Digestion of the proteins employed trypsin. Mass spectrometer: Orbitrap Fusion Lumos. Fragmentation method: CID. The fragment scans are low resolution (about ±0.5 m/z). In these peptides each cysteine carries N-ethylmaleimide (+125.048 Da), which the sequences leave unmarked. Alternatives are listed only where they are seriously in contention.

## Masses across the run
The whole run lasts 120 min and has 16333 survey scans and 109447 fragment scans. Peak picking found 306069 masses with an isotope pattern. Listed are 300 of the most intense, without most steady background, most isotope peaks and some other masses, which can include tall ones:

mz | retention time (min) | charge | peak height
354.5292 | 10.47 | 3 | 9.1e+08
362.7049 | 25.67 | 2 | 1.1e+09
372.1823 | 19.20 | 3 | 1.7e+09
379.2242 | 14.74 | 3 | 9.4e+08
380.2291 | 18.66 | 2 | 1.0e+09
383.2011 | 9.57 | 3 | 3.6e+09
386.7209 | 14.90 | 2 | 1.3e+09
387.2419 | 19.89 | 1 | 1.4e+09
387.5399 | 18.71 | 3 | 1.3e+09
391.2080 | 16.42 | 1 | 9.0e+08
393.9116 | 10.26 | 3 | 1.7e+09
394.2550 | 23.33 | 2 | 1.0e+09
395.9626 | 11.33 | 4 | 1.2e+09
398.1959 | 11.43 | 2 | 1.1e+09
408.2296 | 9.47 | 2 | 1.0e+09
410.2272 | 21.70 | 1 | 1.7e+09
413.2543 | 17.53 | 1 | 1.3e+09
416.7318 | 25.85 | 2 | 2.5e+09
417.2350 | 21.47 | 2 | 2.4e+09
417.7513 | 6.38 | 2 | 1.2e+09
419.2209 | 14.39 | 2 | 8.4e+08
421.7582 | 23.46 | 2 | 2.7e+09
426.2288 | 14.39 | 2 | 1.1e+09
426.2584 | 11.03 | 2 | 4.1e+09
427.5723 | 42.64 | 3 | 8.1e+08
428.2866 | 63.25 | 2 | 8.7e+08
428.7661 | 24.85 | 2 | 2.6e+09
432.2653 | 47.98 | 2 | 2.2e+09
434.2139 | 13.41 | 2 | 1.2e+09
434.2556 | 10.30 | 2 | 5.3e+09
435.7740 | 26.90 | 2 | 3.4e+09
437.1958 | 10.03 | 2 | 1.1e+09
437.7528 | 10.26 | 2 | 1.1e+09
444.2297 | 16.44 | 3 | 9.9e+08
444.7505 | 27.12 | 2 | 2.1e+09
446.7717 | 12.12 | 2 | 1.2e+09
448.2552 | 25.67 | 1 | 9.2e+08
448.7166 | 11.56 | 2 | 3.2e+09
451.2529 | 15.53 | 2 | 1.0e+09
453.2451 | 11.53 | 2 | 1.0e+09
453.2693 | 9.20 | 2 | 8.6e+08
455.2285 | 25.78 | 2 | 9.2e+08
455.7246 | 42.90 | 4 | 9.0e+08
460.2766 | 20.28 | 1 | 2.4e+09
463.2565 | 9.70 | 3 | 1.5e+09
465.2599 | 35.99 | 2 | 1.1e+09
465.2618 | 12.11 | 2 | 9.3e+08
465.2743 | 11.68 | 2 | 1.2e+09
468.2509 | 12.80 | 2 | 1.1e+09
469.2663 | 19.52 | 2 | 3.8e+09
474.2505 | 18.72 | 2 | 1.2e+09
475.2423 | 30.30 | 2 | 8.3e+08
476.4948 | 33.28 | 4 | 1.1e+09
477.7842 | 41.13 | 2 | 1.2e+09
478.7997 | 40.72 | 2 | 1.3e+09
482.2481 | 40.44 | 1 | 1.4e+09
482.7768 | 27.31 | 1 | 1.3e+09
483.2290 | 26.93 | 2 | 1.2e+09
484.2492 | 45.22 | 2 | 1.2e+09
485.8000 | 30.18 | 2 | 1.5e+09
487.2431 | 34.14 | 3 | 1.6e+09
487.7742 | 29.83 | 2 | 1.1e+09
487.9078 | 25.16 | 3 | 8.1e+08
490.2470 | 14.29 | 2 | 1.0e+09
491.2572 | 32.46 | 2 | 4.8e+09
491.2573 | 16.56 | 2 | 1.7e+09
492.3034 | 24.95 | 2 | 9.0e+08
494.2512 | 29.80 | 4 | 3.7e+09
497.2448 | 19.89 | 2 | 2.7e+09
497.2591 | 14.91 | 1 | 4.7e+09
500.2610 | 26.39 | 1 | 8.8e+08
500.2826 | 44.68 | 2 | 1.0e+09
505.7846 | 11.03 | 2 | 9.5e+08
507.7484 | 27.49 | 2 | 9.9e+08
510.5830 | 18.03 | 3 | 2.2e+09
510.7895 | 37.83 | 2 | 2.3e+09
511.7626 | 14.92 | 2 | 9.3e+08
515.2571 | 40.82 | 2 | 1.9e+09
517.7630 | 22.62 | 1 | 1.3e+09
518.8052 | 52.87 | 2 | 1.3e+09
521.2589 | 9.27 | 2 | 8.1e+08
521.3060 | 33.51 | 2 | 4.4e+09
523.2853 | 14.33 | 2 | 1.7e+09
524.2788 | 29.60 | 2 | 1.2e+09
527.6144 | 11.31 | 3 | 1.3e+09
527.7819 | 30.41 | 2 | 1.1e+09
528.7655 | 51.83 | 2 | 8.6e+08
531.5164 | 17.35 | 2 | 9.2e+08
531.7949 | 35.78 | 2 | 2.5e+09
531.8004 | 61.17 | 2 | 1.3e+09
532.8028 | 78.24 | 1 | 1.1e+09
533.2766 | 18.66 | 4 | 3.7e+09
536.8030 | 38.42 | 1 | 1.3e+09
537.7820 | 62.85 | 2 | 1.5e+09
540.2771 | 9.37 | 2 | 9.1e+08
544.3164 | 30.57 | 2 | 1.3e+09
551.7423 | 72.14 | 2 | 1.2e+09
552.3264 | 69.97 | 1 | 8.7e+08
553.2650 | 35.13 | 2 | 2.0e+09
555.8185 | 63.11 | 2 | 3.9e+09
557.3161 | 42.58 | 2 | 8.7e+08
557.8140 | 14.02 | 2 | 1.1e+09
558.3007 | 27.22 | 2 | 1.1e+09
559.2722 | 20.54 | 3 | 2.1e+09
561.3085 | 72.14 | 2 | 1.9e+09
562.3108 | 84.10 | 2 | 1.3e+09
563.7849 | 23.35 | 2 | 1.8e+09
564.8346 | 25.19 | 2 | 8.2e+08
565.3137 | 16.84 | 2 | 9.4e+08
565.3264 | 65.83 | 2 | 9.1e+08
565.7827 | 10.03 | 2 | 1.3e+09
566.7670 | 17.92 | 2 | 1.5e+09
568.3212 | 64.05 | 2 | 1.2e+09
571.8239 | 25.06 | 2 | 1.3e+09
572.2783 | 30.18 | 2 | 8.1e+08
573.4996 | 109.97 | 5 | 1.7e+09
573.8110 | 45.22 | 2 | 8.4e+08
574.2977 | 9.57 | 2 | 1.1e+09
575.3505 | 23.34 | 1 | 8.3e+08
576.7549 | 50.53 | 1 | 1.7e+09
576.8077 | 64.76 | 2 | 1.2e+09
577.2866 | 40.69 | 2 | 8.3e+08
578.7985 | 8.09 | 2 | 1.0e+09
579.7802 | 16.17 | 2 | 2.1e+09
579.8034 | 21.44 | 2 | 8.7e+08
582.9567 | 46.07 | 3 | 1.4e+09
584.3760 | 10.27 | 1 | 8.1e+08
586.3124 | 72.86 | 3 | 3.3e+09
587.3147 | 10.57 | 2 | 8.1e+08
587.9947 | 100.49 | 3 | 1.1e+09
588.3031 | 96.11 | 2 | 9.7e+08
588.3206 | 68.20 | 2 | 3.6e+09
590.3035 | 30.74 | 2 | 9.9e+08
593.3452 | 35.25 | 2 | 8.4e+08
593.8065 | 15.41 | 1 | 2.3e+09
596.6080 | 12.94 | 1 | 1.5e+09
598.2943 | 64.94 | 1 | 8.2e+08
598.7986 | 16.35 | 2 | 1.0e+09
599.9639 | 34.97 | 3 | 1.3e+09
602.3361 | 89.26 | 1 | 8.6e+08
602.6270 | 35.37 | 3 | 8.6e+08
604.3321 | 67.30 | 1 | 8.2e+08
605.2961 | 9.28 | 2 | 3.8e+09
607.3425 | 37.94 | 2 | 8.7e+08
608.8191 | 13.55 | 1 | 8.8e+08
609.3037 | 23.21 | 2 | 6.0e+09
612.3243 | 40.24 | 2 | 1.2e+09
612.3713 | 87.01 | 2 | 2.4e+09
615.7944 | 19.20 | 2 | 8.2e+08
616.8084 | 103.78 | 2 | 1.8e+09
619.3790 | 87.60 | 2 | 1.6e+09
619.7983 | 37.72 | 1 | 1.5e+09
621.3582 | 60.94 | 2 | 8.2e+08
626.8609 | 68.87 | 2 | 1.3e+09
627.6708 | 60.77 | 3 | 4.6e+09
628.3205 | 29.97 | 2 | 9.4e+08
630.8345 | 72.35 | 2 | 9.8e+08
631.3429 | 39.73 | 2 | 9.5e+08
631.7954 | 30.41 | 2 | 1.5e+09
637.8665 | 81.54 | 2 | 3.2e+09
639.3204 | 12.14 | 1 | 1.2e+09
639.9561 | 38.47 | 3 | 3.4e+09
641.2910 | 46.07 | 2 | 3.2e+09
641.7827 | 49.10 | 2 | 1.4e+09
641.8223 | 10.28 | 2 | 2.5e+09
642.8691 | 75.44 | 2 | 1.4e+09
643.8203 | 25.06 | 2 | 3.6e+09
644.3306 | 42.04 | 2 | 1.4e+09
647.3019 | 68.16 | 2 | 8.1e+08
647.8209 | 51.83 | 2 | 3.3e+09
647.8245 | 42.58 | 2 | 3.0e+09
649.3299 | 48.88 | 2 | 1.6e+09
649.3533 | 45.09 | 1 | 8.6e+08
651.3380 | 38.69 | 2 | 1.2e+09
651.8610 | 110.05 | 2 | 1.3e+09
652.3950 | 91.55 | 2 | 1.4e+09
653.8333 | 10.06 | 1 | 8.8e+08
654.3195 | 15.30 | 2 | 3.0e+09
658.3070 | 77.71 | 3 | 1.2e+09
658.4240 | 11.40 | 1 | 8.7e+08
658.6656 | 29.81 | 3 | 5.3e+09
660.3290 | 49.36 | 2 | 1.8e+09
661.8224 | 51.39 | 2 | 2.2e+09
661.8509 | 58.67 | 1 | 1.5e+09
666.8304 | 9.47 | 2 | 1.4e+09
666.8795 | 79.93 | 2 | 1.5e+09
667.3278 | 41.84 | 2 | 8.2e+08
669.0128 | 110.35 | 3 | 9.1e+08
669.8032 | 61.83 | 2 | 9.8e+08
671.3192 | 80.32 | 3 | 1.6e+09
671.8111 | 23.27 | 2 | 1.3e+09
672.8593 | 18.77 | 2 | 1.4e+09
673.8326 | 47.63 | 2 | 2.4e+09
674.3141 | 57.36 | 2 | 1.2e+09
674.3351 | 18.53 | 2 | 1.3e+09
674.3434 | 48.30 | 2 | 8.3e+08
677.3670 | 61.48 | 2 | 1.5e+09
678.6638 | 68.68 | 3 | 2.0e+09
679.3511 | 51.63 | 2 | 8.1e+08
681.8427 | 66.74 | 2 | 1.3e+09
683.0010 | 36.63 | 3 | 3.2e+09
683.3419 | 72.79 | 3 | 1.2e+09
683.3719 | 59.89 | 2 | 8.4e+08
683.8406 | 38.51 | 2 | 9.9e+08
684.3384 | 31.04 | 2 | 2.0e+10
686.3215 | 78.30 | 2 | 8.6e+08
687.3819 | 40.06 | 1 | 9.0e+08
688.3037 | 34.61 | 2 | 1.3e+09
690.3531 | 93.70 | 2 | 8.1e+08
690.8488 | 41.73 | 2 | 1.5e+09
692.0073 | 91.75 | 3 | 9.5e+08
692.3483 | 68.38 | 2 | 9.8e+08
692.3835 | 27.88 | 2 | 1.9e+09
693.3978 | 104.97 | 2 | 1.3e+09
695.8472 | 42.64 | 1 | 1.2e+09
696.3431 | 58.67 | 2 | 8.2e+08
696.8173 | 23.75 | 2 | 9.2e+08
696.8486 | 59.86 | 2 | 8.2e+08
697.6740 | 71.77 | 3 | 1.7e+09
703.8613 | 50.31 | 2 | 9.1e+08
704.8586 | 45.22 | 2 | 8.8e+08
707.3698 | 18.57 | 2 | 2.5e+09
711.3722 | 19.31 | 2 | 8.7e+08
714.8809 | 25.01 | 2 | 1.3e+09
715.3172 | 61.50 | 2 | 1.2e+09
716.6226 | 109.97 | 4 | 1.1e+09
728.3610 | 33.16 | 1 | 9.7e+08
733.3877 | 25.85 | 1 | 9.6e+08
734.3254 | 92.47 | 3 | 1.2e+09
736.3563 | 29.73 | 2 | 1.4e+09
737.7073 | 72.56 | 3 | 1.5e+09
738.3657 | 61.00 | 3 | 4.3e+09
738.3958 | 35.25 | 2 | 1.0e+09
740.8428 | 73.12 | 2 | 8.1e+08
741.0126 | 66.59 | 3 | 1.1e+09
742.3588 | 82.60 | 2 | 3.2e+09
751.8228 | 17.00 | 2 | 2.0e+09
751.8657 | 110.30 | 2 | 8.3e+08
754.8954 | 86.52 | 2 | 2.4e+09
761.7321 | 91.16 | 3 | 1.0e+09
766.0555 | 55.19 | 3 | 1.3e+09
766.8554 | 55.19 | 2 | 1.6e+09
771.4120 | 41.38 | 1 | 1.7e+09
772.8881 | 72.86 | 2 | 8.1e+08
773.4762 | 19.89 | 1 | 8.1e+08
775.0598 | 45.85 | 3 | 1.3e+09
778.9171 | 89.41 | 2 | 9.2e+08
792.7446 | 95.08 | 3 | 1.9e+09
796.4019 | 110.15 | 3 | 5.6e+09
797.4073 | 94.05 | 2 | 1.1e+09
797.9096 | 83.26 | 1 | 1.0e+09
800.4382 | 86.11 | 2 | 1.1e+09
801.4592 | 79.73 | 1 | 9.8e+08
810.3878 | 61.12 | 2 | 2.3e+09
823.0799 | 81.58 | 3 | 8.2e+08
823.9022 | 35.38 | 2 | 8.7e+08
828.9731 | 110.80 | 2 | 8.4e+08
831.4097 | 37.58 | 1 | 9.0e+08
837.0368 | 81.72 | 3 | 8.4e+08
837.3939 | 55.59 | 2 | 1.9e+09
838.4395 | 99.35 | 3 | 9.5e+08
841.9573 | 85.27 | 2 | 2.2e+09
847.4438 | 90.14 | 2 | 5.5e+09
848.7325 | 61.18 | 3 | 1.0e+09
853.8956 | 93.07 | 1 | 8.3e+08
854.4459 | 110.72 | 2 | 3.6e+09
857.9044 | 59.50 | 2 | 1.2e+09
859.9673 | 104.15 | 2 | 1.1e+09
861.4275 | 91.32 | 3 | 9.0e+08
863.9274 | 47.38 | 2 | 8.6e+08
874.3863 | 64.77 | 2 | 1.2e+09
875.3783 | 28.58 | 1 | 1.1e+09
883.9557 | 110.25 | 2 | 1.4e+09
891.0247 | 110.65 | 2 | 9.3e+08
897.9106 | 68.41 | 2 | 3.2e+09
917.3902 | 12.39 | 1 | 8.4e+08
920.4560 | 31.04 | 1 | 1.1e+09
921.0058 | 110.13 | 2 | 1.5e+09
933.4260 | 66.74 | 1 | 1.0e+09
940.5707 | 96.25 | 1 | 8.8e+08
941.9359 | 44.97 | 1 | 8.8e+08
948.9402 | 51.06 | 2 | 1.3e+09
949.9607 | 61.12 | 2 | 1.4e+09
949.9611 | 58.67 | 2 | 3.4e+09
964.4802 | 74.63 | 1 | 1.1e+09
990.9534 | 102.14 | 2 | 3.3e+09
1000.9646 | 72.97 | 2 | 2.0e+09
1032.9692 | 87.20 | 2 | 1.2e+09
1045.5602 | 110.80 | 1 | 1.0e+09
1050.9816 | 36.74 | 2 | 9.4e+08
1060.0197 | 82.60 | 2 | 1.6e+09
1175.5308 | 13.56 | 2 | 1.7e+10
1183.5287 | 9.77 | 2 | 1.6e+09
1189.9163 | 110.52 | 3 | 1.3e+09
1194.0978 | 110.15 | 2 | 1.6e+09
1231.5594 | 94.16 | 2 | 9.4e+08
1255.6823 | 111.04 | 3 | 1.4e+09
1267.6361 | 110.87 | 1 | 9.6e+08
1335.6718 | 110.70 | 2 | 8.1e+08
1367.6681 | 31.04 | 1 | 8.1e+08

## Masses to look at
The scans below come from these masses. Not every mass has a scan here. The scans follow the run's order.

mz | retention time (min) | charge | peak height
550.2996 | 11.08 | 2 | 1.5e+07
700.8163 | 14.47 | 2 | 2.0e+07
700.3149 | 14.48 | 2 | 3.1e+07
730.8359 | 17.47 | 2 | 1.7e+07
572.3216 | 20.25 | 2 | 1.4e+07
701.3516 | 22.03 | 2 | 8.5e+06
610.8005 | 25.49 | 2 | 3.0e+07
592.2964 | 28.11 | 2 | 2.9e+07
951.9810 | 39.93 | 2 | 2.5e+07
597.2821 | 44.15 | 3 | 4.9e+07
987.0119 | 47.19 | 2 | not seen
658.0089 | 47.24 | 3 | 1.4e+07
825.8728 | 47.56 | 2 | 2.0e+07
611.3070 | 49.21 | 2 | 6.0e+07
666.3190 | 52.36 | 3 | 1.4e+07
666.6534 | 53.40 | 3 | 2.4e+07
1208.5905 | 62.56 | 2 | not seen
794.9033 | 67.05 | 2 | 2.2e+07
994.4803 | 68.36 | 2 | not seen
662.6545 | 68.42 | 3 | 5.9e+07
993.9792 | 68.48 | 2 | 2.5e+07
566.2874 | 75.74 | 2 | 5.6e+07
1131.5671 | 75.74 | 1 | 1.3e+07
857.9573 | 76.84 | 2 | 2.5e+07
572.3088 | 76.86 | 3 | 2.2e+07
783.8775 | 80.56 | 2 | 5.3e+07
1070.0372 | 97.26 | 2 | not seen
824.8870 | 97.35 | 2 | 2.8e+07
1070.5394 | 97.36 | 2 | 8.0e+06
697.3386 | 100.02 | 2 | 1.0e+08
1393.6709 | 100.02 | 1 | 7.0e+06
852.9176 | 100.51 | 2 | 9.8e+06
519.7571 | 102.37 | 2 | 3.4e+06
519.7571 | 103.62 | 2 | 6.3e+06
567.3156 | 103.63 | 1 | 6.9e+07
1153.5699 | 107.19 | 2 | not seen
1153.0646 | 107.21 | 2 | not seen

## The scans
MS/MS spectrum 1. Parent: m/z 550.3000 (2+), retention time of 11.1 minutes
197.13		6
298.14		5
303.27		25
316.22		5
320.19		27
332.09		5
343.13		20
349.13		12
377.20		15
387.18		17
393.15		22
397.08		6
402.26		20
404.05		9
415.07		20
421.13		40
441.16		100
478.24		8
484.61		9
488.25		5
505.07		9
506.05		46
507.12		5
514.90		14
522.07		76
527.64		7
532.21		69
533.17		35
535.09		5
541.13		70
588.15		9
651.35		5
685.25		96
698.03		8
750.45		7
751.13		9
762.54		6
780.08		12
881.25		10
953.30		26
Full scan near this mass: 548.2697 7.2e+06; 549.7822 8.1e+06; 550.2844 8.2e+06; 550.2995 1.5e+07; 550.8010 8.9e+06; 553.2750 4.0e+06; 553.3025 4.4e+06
Peak annotations: 298.14 is b3-H2O; 303.27 is y2; 316.22 is b3; 343.13 is y6^2; 387.18 is a4; 393.15 is y7^2; 397.08 is b4-H2O; 402.26 is y3; 415.07 is b4; 441.16 is y8^2; 484.61 is y9^2; 541.13 is p-H2O^2; 588.15 is y5; 685.25 is y6; 698.03 is b7; 881.25 is y8; 953.30 is b9
Interpretation: MSPVPADVRK
How sure: 98%

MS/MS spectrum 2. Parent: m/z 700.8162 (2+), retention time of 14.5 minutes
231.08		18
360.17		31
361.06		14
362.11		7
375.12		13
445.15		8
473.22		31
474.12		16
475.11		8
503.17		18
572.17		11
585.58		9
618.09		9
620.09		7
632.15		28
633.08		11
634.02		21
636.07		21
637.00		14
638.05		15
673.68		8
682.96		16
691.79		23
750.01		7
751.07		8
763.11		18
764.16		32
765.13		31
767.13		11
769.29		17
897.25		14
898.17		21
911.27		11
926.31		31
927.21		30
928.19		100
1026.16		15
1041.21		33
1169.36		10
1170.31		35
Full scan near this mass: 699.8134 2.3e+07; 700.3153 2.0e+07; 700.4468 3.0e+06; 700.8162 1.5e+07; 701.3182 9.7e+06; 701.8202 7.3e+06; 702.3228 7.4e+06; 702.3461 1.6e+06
Peak annotations: 231.08 is b2; 360.17 is b3; 375.12 is y3; 445.15 is a4; 473.22 is b4; 503.17 is y4; 618.09 is b5-H2O; 632.15 is y5; 633.08 is y5 13C; 636.07 is b5; 763.11 is y6; 767.13 is b6; 926.31 is y7
Interpretation: TEEIYMEQNNK with an M+2 precursor
How sure: 99%

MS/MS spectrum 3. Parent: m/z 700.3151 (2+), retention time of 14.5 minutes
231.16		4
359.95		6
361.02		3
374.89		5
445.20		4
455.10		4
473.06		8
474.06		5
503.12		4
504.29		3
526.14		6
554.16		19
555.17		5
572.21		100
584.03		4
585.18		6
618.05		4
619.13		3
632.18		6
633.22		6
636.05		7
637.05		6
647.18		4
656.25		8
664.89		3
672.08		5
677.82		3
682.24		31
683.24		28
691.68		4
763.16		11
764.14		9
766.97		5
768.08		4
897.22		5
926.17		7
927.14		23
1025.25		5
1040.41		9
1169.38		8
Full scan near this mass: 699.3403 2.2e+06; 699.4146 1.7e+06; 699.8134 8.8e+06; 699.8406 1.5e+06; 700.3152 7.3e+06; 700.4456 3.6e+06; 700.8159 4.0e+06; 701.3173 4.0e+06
Peak annotations: 359.95 is b3; 374.89 is y3; 455.10 is b4-H2O; 473.06 is b4; 503.12 is y4; 618.05 is b5-H2O; 632.18 is y5; 636.05 is b5; 763.16 is y6; 926.17 is y7
Interpretation: TEEIYMEQNNK with an M+1 precursor
How sure: 80%
Alternatives: TEEIYMEQ(deam)NNK (10%)
Either deamidation, or the instrument picked a heavier isotope.

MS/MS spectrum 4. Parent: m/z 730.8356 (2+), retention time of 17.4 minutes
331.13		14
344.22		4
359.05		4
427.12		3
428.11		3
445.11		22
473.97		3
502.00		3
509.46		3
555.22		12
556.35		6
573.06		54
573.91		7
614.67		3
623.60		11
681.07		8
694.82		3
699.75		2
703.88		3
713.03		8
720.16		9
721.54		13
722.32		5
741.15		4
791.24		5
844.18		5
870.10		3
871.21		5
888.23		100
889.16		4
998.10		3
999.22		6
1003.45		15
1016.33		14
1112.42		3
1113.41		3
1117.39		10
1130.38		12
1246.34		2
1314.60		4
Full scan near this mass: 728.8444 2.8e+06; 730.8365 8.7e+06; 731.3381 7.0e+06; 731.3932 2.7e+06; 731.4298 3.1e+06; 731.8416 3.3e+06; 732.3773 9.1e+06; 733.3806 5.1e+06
Peak annotations: 331.13 is y3; 427.12 is y4-H2O; 445.11 is y4; 555.22 is y5-H2O or b5-H2O; 573.06 is b5; 573.91 is b5 13C; 623.60 is y11^2; 681.07 is y12^2; 720.16 is y6; 721.54 is p-H2O^2; 741.15 is b7; 791.24 is y7; 888.23 is y8 or b8; 999.22 is b9-NH3; 1003.45 is y9; 1016.33 is b9; 1112.42 is b10-H2O; 1113.41 is b10-NH3; 1117.39 is y10; 1130.38 is b10; 1246.34 is y11; 1314.60 is b12
Interpretation: VDENDPAFQNPSK
How sure: 99%

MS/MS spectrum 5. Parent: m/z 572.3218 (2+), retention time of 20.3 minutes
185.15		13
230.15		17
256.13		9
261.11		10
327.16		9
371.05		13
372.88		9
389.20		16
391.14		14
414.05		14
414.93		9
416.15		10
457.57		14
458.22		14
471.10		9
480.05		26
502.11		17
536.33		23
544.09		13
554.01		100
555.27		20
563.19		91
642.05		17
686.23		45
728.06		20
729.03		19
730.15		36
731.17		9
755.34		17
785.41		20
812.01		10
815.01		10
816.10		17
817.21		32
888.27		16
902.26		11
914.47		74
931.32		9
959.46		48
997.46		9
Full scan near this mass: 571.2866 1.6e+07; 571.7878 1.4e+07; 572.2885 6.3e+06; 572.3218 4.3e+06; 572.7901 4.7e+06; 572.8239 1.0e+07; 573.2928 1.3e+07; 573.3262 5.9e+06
Peak annotations: 230.15 is b2; 261.11 is y2; 371.05 is y3-H2O; 389.20 is y3; 458.22 is b4; 502.11 is y4; 563.19 is p-H2O^2; 686.23 is y6; 755.34 is b7; 785.41 is y7; 914.47 is y8; 997.46 is b9
Interpretation: TQEVIALQNK
How sure: 99%

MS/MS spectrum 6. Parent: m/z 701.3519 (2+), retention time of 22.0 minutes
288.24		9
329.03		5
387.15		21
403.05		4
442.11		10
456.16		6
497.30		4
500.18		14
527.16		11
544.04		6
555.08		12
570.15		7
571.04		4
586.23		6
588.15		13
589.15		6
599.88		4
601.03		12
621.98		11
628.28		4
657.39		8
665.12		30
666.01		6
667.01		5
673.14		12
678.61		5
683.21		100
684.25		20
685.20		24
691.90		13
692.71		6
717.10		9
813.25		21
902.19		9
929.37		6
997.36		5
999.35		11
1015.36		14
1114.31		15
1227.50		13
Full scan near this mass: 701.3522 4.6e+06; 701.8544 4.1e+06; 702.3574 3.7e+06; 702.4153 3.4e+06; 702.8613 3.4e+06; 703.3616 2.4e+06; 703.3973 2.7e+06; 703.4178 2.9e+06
Peak annotations: 288.24 is y2; 387.15 is y3; 403.05 is b4; 442.11 is b5-H2O; 500.18 is y4; 628.28 is y5; 685.20 is y6; 717.10 is b7; 813.25 is y7; 902.19 is b9; 997.36 is b10-H2O; 999.35 is y9; 1015.36 is b10; 1114.31 is b11 or y10; 1227.50 is b12
Interpretation: SAEDGEQGQIVIR
How sure: 99%

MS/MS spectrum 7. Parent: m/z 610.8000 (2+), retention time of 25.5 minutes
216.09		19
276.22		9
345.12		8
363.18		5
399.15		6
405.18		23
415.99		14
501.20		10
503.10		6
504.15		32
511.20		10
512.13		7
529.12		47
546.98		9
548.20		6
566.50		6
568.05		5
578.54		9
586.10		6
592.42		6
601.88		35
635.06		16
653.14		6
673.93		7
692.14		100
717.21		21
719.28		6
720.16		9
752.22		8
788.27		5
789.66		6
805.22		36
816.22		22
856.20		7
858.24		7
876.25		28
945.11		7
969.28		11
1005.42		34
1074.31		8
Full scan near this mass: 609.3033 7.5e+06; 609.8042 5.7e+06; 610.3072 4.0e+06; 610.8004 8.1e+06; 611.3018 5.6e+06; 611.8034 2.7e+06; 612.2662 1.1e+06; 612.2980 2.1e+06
Peak annotations: 216.09 is b2; 276.22 is y2; 345.12 is b3; 399.15 is b4-NH3; 405.18 is y3; 415.99 is b4; 501.20 is a5; 503.10 is y9^2; 504.15 is y4; 511.20 is b5-H2O; 529.12 is b5; 568.05 is b6-H2O; 586.10 is b6; 601.88 is p-H2O^2; 635.06 is y5; 692.14 is y6; 717.21 is b7; 805.22 is y7; 816.22 is b8; 858.24 is y8-H2O; 876.25 is y8; 945.11 is b9; 1005.42 is y9
Interpretation: SQEALGMVETR
How sure: 99%

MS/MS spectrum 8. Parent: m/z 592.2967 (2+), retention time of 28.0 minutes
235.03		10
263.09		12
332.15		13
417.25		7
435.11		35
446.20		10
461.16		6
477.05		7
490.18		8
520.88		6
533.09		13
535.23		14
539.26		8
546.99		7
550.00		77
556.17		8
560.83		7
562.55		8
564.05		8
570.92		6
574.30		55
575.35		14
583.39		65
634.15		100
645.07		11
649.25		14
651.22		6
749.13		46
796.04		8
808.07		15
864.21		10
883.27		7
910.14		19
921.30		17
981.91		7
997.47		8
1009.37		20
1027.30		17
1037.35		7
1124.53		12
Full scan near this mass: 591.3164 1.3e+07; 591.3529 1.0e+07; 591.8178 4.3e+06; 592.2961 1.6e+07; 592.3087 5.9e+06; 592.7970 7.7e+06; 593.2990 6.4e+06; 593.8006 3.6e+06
Peak annotations: 417.25 is b3-H2O; 435.11 is b3; 533.09 is b4-NH3; 535.23 is y4; 550.00 is b4; 583.39 is p-H2O^2; 634.15 is y5; 649.25 is b5; 749.13 is y6; 796.04 is b6; 864.21 is y7; 910.14 is b7; 1009.37 is b8; 1027.30 is y8
Interpretation: RYDDVFNVR
How sure: 99%

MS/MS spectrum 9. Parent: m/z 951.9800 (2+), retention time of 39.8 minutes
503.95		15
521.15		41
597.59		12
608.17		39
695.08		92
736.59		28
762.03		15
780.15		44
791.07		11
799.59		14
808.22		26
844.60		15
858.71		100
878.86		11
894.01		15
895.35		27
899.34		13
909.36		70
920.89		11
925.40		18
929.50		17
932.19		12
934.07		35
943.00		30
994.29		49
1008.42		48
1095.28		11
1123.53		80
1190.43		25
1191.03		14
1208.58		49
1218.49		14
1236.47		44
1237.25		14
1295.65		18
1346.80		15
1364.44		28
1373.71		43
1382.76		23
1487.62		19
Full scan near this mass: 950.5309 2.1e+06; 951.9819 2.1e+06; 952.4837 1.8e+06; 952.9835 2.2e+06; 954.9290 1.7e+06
Peak annotations: 521.15 is y4; 608.17 is y5; 695.08 is y6; 780.15 is b7; 808.22 is y7; 858.71 is y15^2; 878.86 is b16^2; 895.35 is b8; 909.36 is y8; 943.00 is p-H2O^2; 994.29 is b9; 1008.42 is y9; 1095.28 is b10; 1123.53 is y10; 1190.43 is b11-H2O; 1208.58 is b11; 1218.49 is y11-H2O; 1236.47 is y11; 1295.65 is b12; 1364.44 is b13-H2O; 1373.71 is y12; 1382.76 is b13; 1487.62 is y13
Interpretation: SVTQNHLDVTISSPNYK
How sure: 99%

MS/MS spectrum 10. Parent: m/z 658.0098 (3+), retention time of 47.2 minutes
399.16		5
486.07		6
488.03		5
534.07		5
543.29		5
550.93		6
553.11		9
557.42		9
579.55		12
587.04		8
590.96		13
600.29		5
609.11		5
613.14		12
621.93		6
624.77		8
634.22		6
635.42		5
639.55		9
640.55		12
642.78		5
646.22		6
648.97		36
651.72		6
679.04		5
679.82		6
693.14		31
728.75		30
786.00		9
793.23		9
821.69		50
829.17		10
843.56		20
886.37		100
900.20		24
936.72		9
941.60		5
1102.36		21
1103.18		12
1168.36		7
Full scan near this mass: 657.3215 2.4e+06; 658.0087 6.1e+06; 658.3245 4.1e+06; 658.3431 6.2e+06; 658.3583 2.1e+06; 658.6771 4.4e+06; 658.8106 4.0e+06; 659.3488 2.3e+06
Peak annotations: 587.04 is b6; 590.96 is b12^2; 693.14 is y13^2; 728.75 is y14^2; 793.23 is b16^2 or y15^2; 821.69 is y16^2; 886.37 is y17^2
Interpretation: VTEGEAGGITQHIGAYQIK
How sure: 98%

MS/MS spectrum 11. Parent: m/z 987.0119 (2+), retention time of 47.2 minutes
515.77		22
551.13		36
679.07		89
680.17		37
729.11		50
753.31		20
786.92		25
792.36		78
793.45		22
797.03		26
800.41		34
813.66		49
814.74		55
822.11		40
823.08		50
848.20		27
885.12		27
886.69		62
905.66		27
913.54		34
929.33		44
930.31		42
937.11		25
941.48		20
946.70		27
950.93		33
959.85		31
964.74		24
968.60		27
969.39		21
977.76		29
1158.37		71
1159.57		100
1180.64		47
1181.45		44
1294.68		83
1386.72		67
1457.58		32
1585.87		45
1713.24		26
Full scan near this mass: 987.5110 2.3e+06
Peak annotations: 551.13 is y4; 679.07 is y6; 680.17 is y6 13C; 729.11 is y14^2; 792.36 is y7; 822.11 is y16^2; 886.69 is y17^2; 913.54 is b18^2; 929.33 is y8; 937.11 is y18^2; 1158.37 is y10; 1180.64 is b12; 1585.87 is y15
Interpretation: VTEGEAGGITQHIGAYQIK with an M+1 precursor
How sure: 95%

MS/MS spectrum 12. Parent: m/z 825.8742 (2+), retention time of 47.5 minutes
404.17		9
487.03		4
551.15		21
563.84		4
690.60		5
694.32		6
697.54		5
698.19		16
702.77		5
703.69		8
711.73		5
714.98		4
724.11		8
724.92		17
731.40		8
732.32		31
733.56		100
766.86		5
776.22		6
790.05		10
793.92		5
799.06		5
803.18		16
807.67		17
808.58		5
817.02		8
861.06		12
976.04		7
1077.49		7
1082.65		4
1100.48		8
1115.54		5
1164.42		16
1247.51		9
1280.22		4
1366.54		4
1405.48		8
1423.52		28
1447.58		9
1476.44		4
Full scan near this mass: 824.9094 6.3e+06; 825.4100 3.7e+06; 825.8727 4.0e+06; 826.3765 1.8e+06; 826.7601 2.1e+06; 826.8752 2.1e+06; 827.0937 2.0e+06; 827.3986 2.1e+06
Peak annotations: 404.17 is y3; 487.03 is b5; 551.15 is y4; 698.19 is y5; 776.22 is y13^2; 790.05 is b8; 861.06 is y6; 1077.49 is y8; 1100.48 is b10; 1164.42 is y9; 1247.51 is b11; 1366.54 is y11; 1405.48 is y12-H2O; 1423.52 is y12; 1476.44 is b13
Interpretation: VQGSDSTDYFFTQR
How sure: 99%

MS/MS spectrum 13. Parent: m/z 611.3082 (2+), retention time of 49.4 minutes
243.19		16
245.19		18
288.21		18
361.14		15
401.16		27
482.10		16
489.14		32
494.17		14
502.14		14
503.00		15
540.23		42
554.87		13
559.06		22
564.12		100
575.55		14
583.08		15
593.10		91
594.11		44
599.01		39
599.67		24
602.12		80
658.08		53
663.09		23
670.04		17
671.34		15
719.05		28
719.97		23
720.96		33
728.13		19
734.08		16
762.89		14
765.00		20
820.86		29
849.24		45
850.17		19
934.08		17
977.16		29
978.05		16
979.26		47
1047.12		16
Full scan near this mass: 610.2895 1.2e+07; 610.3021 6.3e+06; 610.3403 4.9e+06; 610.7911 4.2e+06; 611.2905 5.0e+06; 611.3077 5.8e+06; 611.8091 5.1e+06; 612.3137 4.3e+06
Peak annotations: 288.21 is y2; 401.16 is y3; 489.14 is y8^2; 559.06 is b5; 564.12 is y4; 602.12 is p-H2O^2; 658.08 is b6; 663.09 is y5; 734.08 is y6; 849.24 is y7; 850.17 is y7 13C; 934.08 is b8; 977.16 is y8; 978.05 is y8 13C; 1047.12 is b9
Interpretation: DEQDAVYIIR
How sure: 99%

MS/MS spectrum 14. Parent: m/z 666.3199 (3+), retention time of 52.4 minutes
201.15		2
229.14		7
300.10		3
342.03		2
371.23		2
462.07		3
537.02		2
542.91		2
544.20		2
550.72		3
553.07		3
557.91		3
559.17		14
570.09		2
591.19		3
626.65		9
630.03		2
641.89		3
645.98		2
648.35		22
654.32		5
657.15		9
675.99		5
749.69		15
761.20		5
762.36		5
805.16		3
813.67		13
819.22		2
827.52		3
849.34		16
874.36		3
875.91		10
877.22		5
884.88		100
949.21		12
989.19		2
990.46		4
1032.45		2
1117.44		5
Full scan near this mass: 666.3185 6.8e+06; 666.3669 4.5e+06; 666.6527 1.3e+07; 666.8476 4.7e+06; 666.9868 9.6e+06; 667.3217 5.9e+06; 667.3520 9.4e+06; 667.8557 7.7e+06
Peak annotations: 229.14 is b2; 300.10 is b3; 371.23 is b4; 591.19 is y10^2; 626.65 is y11^2; 749.69 is y13^2; 813.67 is y14^2; 849.34 is y15^2; 875.91 is y16-H2O^2; 884.88 is y16^2; 949.21 is y17^2
Interpretation: VEAAQFVATHDGEVCPAK
How sure: 99%

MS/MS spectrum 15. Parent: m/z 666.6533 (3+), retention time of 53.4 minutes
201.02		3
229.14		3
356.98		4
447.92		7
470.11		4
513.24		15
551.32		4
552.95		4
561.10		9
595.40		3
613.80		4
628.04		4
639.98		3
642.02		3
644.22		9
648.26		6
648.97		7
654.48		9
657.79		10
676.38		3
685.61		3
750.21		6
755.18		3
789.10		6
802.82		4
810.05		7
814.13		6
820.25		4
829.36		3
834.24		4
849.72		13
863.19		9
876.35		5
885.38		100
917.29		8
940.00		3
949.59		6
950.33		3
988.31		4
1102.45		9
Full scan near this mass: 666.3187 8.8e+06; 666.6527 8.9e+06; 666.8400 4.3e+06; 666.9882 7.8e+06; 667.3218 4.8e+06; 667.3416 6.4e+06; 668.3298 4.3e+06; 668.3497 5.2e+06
Peak annotations: 229.14 is b2; 613.80 is b12^2; 676.38 is y12^2; 814.13 is y14^2; 849.72 is y15^2; 885.38 is y16^2; 917.29 is b9 or b17-H2O^2; 949.59 is y17^2
Interpretation: VEAAQFVATHDGEVCPAK with an M+1 precursor
How sure: 99%

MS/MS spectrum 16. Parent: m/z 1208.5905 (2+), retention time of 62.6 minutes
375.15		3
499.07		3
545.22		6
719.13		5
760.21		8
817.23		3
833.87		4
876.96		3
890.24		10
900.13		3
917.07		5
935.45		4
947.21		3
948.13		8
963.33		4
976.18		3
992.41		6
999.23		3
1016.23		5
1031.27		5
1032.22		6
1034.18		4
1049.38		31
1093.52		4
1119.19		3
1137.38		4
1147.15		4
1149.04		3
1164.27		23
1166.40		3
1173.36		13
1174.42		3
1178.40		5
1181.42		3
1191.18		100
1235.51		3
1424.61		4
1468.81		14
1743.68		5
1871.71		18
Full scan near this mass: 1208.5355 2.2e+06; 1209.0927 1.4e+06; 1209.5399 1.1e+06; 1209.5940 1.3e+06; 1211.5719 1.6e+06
Peak annotations: 545.22 is y5; 817.23 is b7-NH3; 935.45 is a8; 948.13 is y8; 963.33 is b8; 1016.23 is b9-H2O; 1149.04 is y20-H2O^2; 1164.27 is b10-NH3; 1181.42 is b10; 1235.51 is y11; 1468.81 is b13; 1743.68 is b15; 1871.71 is b16
Interpretation: TRALYQTEAFTADFQQPTEAK
How sure: 90%

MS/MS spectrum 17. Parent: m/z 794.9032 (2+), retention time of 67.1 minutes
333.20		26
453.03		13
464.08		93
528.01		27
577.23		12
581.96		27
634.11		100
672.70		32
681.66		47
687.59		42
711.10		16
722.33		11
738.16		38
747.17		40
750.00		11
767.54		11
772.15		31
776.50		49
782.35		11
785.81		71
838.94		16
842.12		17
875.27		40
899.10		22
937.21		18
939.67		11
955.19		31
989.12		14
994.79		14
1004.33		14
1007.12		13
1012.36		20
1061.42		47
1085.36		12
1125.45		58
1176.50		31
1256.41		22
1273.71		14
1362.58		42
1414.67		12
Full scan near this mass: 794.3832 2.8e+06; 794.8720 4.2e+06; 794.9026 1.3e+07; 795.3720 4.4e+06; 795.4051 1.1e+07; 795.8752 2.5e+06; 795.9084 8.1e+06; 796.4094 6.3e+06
Peak annotations: 333.20 is y3; 464.08 is y4; 528.01 is b5; 577.23 is y5; 634.11 is y6; 681.66 is y13^2; 738.16 is y14^2; 747.17 is y7; 785.81 is p-H2O^2; 842.12 is b8; 875.27 is y8; 937.21 is b9-H2O; 955.19 is b9; 1004.33 is y9; 1012.36 is b10; 1061.42 is y10; 1125.45 is b11; 1176.50 is y11; 1256.41 is b12; 1362.58 is y13; 1414.67 is b14
Interpretation: LIGEDGEQLGIMSAR
How sure: 99%

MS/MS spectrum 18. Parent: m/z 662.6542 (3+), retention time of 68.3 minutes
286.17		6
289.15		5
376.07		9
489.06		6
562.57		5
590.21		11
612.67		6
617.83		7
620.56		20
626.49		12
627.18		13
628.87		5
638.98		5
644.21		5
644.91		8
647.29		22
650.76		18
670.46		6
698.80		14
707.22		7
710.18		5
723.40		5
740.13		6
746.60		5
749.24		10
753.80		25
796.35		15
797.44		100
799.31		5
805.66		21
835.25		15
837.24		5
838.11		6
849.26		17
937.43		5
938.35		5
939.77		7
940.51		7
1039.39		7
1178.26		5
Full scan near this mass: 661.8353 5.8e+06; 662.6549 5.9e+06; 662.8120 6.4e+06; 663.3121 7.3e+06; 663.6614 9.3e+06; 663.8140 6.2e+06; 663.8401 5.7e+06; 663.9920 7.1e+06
Peak annotations: 289.15 is y2; 376.07 is y3; 489.06 is y4; 590.21 is y5; 620.56 is b11^2; 647.29 is y6; 670.46 is b12^2; 698.80 is b13^2; 723.40 is b6; 749.24 is b14^2; 753.80 is y14-H2O^2; 805.66 is b15^2; 849.26 is b16^2
Interpretation: NHPINFADAMEVGTLSNR
How sure: 90%

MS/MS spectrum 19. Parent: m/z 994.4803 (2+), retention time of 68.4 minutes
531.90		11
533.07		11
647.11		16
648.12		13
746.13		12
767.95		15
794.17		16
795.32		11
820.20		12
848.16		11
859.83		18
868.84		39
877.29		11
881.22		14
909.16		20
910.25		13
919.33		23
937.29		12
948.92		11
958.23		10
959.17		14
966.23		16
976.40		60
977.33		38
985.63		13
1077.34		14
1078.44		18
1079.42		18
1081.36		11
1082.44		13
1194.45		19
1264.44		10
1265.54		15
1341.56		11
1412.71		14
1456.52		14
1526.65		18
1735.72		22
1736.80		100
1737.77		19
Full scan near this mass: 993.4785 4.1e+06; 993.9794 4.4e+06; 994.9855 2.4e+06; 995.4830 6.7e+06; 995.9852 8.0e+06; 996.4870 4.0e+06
Peak annotations: 647.11 is y6; 746.13 is y7; 794.17 is b7; 881.22 is a8; 909.16 is b8; 910.25 is b8 13C; 1077.34 is y10
Interpretation: NHPINFADAMEVGTLSNR with an M+2 precursor
How sure: 40%
Alternatives: NHPIN(deam)FADAMEVGTLSNR with an M+1 precursor (10%); NHPINFADAMEVGTLSN(deam)R with an M+1 precursor (5%); something else (45%)
Either deamidation, or the instrument picked a heavier isotope.

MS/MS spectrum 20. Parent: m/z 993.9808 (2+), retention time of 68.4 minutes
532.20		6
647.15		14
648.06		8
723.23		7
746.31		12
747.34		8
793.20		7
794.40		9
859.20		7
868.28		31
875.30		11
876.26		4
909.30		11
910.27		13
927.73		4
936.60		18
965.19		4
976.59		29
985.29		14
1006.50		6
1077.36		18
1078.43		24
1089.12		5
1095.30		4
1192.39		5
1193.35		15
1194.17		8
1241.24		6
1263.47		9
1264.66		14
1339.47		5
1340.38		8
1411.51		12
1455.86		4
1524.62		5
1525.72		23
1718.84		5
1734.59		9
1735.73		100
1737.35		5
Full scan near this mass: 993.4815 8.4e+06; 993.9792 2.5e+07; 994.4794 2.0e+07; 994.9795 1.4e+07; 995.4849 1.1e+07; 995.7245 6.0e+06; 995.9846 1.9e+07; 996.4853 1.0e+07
Peak annotations: 647.15 is y6; 723.23 is b6; 746.31 is y7; 794.40 is b7; 868.28 is y16^2; 875.30 is y8; 876.26 is y8 13C; 909.30 is b8; 936.60 is y17^2; 985.29 is p-NH3^2; 1006.50 is y9; 1077.36 is y10; 1192.39 is y11; 1263.47 is y12; 1339.47 is b12; 1524.62 is y14; 1734.59 is y16
Interpretation: NHPINFADAMEVGTLSNR with an M+1 precursor
How sure: 98%

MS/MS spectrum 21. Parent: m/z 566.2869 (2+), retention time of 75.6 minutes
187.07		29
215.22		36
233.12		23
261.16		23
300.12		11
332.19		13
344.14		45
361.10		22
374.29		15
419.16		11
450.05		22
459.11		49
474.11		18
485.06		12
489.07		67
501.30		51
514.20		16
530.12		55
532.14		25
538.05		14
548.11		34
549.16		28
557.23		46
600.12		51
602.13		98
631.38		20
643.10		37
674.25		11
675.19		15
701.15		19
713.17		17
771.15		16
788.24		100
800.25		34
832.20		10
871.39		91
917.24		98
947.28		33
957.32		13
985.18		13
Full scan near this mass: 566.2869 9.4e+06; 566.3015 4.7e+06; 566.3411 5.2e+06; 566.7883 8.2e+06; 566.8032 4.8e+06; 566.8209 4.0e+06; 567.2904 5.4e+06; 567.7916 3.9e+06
Peak annotations: 187.07 is a2; 344.14 is b3; 374.29 is y3; 459.11 is y7^2; 489.07 is y4; 530.12 is b4; 557.23 is p-H2O^2; 602.13 is y5; 643.10 is b5; 771.15 is y6-NH3; 788.24 is y6; 917.24 is y7; 957.32 is a8; 985.18 is b8
Interpretation: DVEWLDNLK
How sure: 95%

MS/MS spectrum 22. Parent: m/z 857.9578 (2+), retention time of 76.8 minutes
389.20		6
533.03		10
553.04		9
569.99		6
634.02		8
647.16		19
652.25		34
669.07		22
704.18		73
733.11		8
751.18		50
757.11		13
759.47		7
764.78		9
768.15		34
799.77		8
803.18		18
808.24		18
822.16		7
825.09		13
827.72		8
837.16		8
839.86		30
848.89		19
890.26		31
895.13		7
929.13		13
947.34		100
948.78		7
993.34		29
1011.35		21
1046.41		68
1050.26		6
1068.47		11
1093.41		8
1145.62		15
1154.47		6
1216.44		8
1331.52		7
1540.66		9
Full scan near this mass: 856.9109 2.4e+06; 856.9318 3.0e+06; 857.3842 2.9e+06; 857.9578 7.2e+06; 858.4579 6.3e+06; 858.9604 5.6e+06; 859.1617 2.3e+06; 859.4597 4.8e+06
Peak annotations: 389.20 is y3; 533.03 is y5; 553.04 is b6-NH3; 569.99 is b6; 647.16 is y6; 652.25 is b7-NH3; 669.07 is b7; 704.18 is y7; 751.18 is y16^2 or b8-NH3; 768.15 is b8; 803.18 is y8; 808.24 is b9-NH3; 825.09 is b9; 848.89 is p-H2O^2; 890.26 is y9; 895.13 is b10-NH3; 947.34 is y10; 993.34 is b11-H2O; 1011.35 is b11; 1046.41 is y11; 1050.26 is b12-H2O; 1068.47 is b12; 1145.62 is y12; 1154.47 is a13; 1216.44 is y13; 1331.52 is y14; 1540.66 is b17
Interpretation: NVGLDAVVGSVGNGSTLR
How sure: 99%

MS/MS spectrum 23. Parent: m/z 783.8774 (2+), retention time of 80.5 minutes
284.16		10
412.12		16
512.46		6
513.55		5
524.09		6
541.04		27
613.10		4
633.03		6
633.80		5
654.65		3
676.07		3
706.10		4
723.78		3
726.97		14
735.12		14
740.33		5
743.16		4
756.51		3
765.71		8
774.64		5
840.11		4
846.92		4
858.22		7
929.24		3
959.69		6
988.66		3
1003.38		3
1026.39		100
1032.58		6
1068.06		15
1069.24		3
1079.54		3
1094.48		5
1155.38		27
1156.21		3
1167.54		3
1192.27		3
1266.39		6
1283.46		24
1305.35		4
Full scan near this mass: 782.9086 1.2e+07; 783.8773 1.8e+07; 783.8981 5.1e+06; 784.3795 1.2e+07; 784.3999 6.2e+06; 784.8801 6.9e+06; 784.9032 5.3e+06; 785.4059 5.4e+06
Peak annotations: 284.16 is b2; 412.12 is b3; 524.09 is b4-NH3; 541.04 is b4; 613.10 is y5; 726.97 is y6; 735.12 is y12^2; 774.64 is p-H2O^2; 858.22 is y7; 929.24 is y8; 1026.39 is y9; 1155.38 is y10; 1156.21 is y10 13C; 1192.27 is b10; 1266.39 is y11-NH3; 1283.46 is y11; 1305.35 is b11
Interpretation: PWQEPAMNTHLSR
How sure: 99%

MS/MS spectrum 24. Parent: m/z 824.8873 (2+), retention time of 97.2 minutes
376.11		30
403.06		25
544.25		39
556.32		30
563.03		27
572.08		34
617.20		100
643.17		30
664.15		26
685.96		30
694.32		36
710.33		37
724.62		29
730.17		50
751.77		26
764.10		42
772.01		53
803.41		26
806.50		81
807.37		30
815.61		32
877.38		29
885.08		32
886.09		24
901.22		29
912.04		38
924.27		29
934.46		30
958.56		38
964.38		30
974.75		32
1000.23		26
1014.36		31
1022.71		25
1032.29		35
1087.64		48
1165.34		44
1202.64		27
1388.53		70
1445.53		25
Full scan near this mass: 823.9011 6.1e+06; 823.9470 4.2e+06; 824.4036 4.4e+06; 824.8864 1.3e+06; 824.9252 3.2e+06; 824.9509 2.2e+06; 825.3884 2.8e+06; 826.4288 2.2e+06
Peak annotations: 376.11 is b3; 544.25 is y4; 764.10 is b7; 772.01 is y5; 815.61 is p-H2O^2; 877.38 is b8; 885.08 is y6; 1000.23 is y7; 1202.64 is y9 or b10; 1388.53 is y11
Interpretation: FLDATTDICPNWK
How sure: 99%

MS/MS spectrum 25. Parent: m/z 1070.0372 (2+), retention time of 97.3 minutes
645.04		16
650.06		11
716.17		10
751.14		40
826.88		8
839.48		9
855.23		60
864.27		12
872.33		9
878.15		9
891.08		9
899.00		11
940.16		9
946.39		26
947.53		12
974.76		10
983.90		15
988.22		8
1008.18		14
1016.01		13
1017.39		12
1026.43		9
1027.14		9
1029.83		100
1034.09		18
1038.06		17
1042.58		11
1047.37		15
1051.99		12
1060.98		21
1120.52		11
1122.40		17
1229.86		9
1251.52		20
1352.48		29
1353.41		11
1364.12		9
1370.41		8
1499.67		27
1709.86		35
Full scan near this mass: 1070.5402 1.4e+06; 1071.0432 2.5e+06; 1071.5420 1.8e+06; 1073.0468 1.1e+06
Peak annotations: 650.06 is y5; 751.14 is y6; 855.23 is y15^2; 864.27 is y7; 899.00 is y16^2; 983.90 is y18^2; 1008.18 is y9; 1017.39 is b10; 1060.98 is p-H2O^2; 1122.40 is y10; 1251.52 is y11; 1352.48 is y12; 1353.41 is y12 13C; 1370.41 is b14-H2O; 1499.67 is y13; 1709.86 is y15
Interpretation: ATGLSPLFTENGSITFEQAR
How sure: 99%

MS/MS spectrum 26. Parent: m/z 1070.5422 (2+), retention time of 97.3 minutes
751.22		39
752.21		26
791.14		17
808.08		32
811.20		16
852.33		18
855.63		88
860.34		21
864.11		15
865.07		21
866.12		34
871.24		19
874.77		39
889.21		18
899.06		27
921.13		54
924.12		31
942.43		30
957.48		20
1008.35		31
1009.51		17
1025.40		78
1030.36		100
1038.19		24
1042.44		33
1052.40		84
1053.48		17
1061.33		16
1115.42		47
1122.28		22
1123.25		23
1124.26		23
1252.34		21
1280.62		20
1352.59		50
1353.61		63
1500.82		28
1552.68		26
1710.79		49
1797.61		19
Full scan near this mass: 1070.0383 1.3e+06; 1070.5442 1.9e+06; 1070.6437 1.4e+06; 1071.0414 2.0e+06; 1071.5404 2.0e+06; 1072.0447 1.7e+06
Relative to scan 25, the neutral mass is about 1.01 Da heavier. Recurring here: scan 25's y6, y7 and y9.
Peak annotations: 751.22 is y6; 860.34 is a9; 864.11 is y7; 1008.35 is y9; 1009.51 is y9 13C; 1061.33 is p-H2O^2; 1115.42 is b11-NH3; 1123.25 is y10; 1252.34 is y11; 1353.61 is y12; 1500.82 is y13; 1710.79 is y15; 1797.61 is y16
Interpretation: ATGLSPLFTEN(deam)GSITFEQAR
How sure: 55%
Alternatives: ATGLSPLFTENGSITFEQAR with an M+1 precursor (20%); something else (25%)
Either deamidation, or the instrument picked a heavier isotope.

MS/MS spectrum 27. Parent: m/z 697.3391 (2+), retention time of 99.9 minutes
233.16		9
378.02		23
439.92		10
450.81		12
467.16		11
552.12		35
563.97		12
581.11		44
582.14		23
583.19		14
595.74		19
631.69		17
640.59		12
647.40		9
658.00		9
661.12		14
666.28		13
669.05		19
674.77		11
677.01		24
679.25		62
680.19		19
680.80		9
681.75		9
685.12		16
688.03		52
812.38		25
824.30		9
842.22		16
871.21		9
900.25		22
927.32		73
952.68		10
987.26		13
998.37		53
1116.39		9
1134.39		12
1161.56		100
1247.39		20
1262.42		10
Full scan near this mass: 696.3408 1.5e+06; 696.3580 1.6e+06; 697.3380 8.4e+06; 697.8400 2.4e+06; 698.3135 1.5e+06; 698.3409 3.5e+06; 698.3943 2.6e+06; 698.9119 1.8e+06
Peak annotations: 378.02 is b3-H2O; 467.16 is b4; 552.12 is y4; 581.11 is y9^2; 582.14 is b5; 631.69 is y10^2; 688.03 is p-H2O^2; 812.38 is y6; 824.30 is b7-H2O; 842.22 is b7; 927.32 is y7; 987.26 is b8-H2O; 998.37 is y8; 1116.39 is b9-H2O; 1134.39 is b9; 1161.56 is y9; 1247.39 is b10; 1262.42 is y10
Interpretation: MTYADLFYEIK
How sure: 99%

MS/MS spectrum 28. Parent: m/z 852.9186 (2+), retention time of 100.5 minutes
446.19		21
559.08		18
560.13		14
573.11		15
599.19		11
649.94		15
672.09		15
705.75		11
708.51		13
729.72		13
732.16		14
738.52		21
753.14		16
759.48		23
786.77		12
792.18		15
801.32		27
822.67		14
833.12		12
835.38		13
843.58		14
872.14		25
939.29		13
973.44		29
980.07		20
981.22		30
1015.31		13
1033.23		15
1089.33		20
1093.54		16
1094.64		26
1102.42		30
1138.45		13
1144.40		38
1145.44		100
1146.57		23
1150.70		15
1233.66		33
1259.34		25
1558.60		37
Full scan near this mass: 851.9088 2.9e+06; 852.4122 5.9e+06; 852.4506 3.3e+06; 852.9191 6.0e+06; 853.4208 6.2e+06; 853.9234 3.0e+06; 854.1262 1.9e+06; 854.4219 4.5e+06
Peak annotations: 446.19 is y4; 559.08 is y5; 672.09 is y6; 732.16 is b6; 801.32 is y7; 833.12 is b7; 872.14 is y8; 973.44 is y9; 1015.31 is b9-H2O; 1033.23 is b9; 1102.42 is y10; 1233.66 is y11; 1259.34 is b11; 1558.60 is b14
Interpretation: DINEMETAELIEAVK
How sure: 99%

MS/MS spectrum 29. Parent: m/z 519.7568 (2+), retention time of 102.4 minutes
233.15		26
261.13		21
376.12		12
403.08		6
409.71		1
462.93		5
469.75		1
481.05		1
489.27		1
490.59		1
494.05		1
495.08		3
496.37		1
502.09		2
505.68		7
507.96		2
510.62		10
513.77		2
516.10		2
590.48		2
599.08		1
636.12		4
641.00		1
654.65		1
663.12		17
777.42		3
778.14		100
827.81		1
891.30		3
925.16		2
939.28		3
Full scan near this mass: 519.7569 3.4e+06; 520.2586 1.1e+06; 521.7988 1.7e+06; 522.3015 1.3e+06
Peak annotations: 233.15 is a2; 261.13 is b2; 376.12 is b3; 403.08 is y2; 495.08 is a4; 510.62 is p-H2O^2; 516.10 is y3; 636.12 is b5; 663.12 is y4; 778.14 is y5; 891.30 is y6
Interpretation: FLDFLCR
How sure: 99%

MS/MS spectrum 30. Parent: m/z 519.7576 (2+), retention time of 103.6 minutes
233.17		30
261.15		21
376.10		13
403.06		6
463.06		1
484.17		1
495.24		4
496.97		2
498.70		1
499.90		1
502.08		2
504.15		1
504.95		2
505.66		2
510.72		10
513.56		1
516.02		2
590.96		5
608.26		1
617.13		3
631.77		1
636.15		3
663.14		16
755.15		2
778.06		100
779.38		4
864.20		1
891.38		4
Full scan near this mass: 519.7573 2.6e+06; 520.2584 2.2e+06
Same precursor as scan 29. The peaks in common include scan 29's b2, b3, b5, y2, y4, y5 and y6.
Peak annotations: 233.17 is a2; 261.15 is b2; 376.10 is b3; 403.06 is y2; 495.24 is a4; 510.72 is p-H2O^2; 636.15 is b5; 663.14 is y4; 778.06 is y5; 864.20 is b6; 891.38 is y6
Interpretation: FLDFLCR
How sure: 99%

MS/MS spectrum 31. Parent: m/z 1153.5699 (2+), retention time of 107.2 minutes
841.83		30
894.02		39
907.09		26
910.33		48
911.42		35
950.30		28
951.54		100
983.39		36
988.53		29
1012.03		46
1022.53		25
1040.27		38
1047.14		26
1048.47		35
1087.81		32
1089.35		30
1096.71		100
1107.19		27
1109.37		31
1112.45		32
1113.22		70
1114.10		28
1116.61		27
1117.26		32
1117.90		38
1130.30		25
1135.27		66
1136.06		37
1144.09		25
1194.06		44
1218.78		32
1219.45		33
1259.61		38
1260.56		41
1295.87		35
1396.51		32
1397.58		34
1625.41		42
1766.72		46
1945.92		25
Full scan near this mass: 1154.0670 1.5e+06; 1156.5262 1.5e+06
Peak annotations: 910.33 is y8; 911.42 is y8 13C; 983.39 is y16^2; 1096.71 is y18^2; 1112.45 is y10; 1144.09 is p-H2O^2; 1259.61 is y11; 1396.51 is y12; 1397.58 is y12 13C
Interpretation: IPEIVECHFTTGPYTMLTK with an M+1 precursor
How sure: 85%
Alternatives: something else (15%)

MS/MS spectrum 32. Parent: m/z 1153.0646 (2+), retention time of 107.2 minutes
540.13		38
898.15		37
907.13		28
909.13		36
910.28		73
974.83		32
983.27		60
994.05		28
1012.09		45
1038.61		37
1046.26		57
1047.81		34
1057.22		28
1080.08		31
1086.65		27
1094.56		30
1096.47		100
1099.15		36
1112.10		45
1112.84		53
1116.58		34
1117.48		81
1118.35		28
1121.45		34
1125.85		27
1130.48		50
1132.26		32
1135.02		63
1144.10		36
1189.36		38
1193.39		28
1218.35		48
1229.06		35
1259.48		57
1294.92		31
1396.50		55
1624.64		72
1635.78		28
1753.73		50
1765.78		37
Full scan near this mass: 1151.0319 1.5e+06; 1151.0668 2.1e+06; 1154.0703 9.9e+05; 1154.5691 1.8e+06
Peak annotations: 907.13 is b15^2; 909.13 is b7; 910.28 is y8; 983.27 is y16^2; 1046.26 is b8; 1047.81 is y17^2; 1080.08 is b18^2; 1094.56 is y10-H2O; 1096.47 is y18^2; 1112.10 is y10; 1144.10 is p-H2O^2; 1193.39 is b9; 1259.48 is y11; 1396.50 is y12; 1624.64 is y13; 1753.73 is y14
Interpretation: IPEIVECHFTTGPYTMLTK
How sure: 99%

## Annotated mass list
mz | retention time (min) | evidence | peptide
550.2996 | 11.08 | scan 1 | MSPVPADVRK
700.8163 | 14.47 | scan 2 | TEEIYMEQNNK with an M+2 precursor
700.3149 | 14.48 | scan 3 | TEEIYMEQNNK with an M+1 precursor (uncertain)
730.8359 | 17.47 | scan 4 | VDENDPAFQNPSK
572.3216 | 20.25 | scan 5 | TQEVIALQNK
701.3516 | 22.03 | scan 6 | SAEDGEQGQIVIR
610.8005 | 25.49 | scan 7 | SQEALGMVETR
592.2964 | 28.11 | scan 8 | RYDDVFNVR
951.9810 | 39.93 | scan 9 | SVTQNHLDVTISSPNYK
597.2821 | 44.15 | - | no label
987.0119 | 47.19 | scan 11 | VTEGEAGGITQHIGAYQIK with an M+1 precursor
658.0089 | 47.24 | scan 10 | VTEGEAGGITQHIGAYQIK
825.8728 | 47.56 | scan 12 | VQGSDSTDYFFTQR
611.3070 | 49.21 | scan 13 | DEQDAVYIIR
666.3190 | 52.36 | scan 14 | VEAAQFVATHDGEVCPAK
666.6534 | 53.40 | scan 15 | VEAAQFVATHDGEVCPAK with an M+1 precursor
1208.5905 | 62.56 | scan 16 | TRALYQTEAFTADFQQPTEAK
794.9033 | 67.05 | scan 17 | LIGEDGEQLGIMSAR
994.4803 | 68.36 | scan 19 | NHPINFADAMEVGTLSNR with an M+2 precursor (only a guess)
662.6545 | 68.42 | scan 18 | NHPINFADAMEVGTLSNR
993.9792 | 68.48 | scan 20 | NHPINFADAMEVGTLSNR with an M+1 precursor
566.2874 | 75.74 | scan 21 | DVEWLDNLK
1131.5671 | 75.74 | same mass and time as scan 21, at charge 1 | DVEWLDNLK
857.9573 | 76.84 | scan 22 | NVGLDAVVGSVGNGSTLR
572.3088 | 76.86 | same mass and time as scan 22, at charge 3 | NVGLDAVVGSVGNGSTLR
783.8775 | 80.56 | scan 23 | PWQEPAMNTHLSR
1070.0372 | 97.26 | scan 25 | ATGLSPLFTENGSITFEQAR
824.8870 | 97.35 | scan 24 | FLDATTDICPNWK
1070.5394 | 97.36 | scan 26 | ATGLSPLFTEN(deam)GSITFEQAR (uncertain)
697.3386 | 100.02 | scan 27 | MTYADLFYEIK
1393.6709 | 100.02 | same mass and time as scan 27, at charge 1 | MTYADLFYEIK
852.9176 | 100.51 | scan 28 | DINEMETAELIEAVK
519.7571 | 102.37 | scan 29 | FLDFLCR
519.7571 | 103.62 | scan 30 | FLDFLCR
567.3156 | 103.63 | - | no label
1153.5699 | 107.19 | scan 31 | IPEIVECHFTTGPYTMLTK with an M+1 precursor
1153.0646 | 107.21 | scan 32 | IPEIVECHFTTGPYTMLTK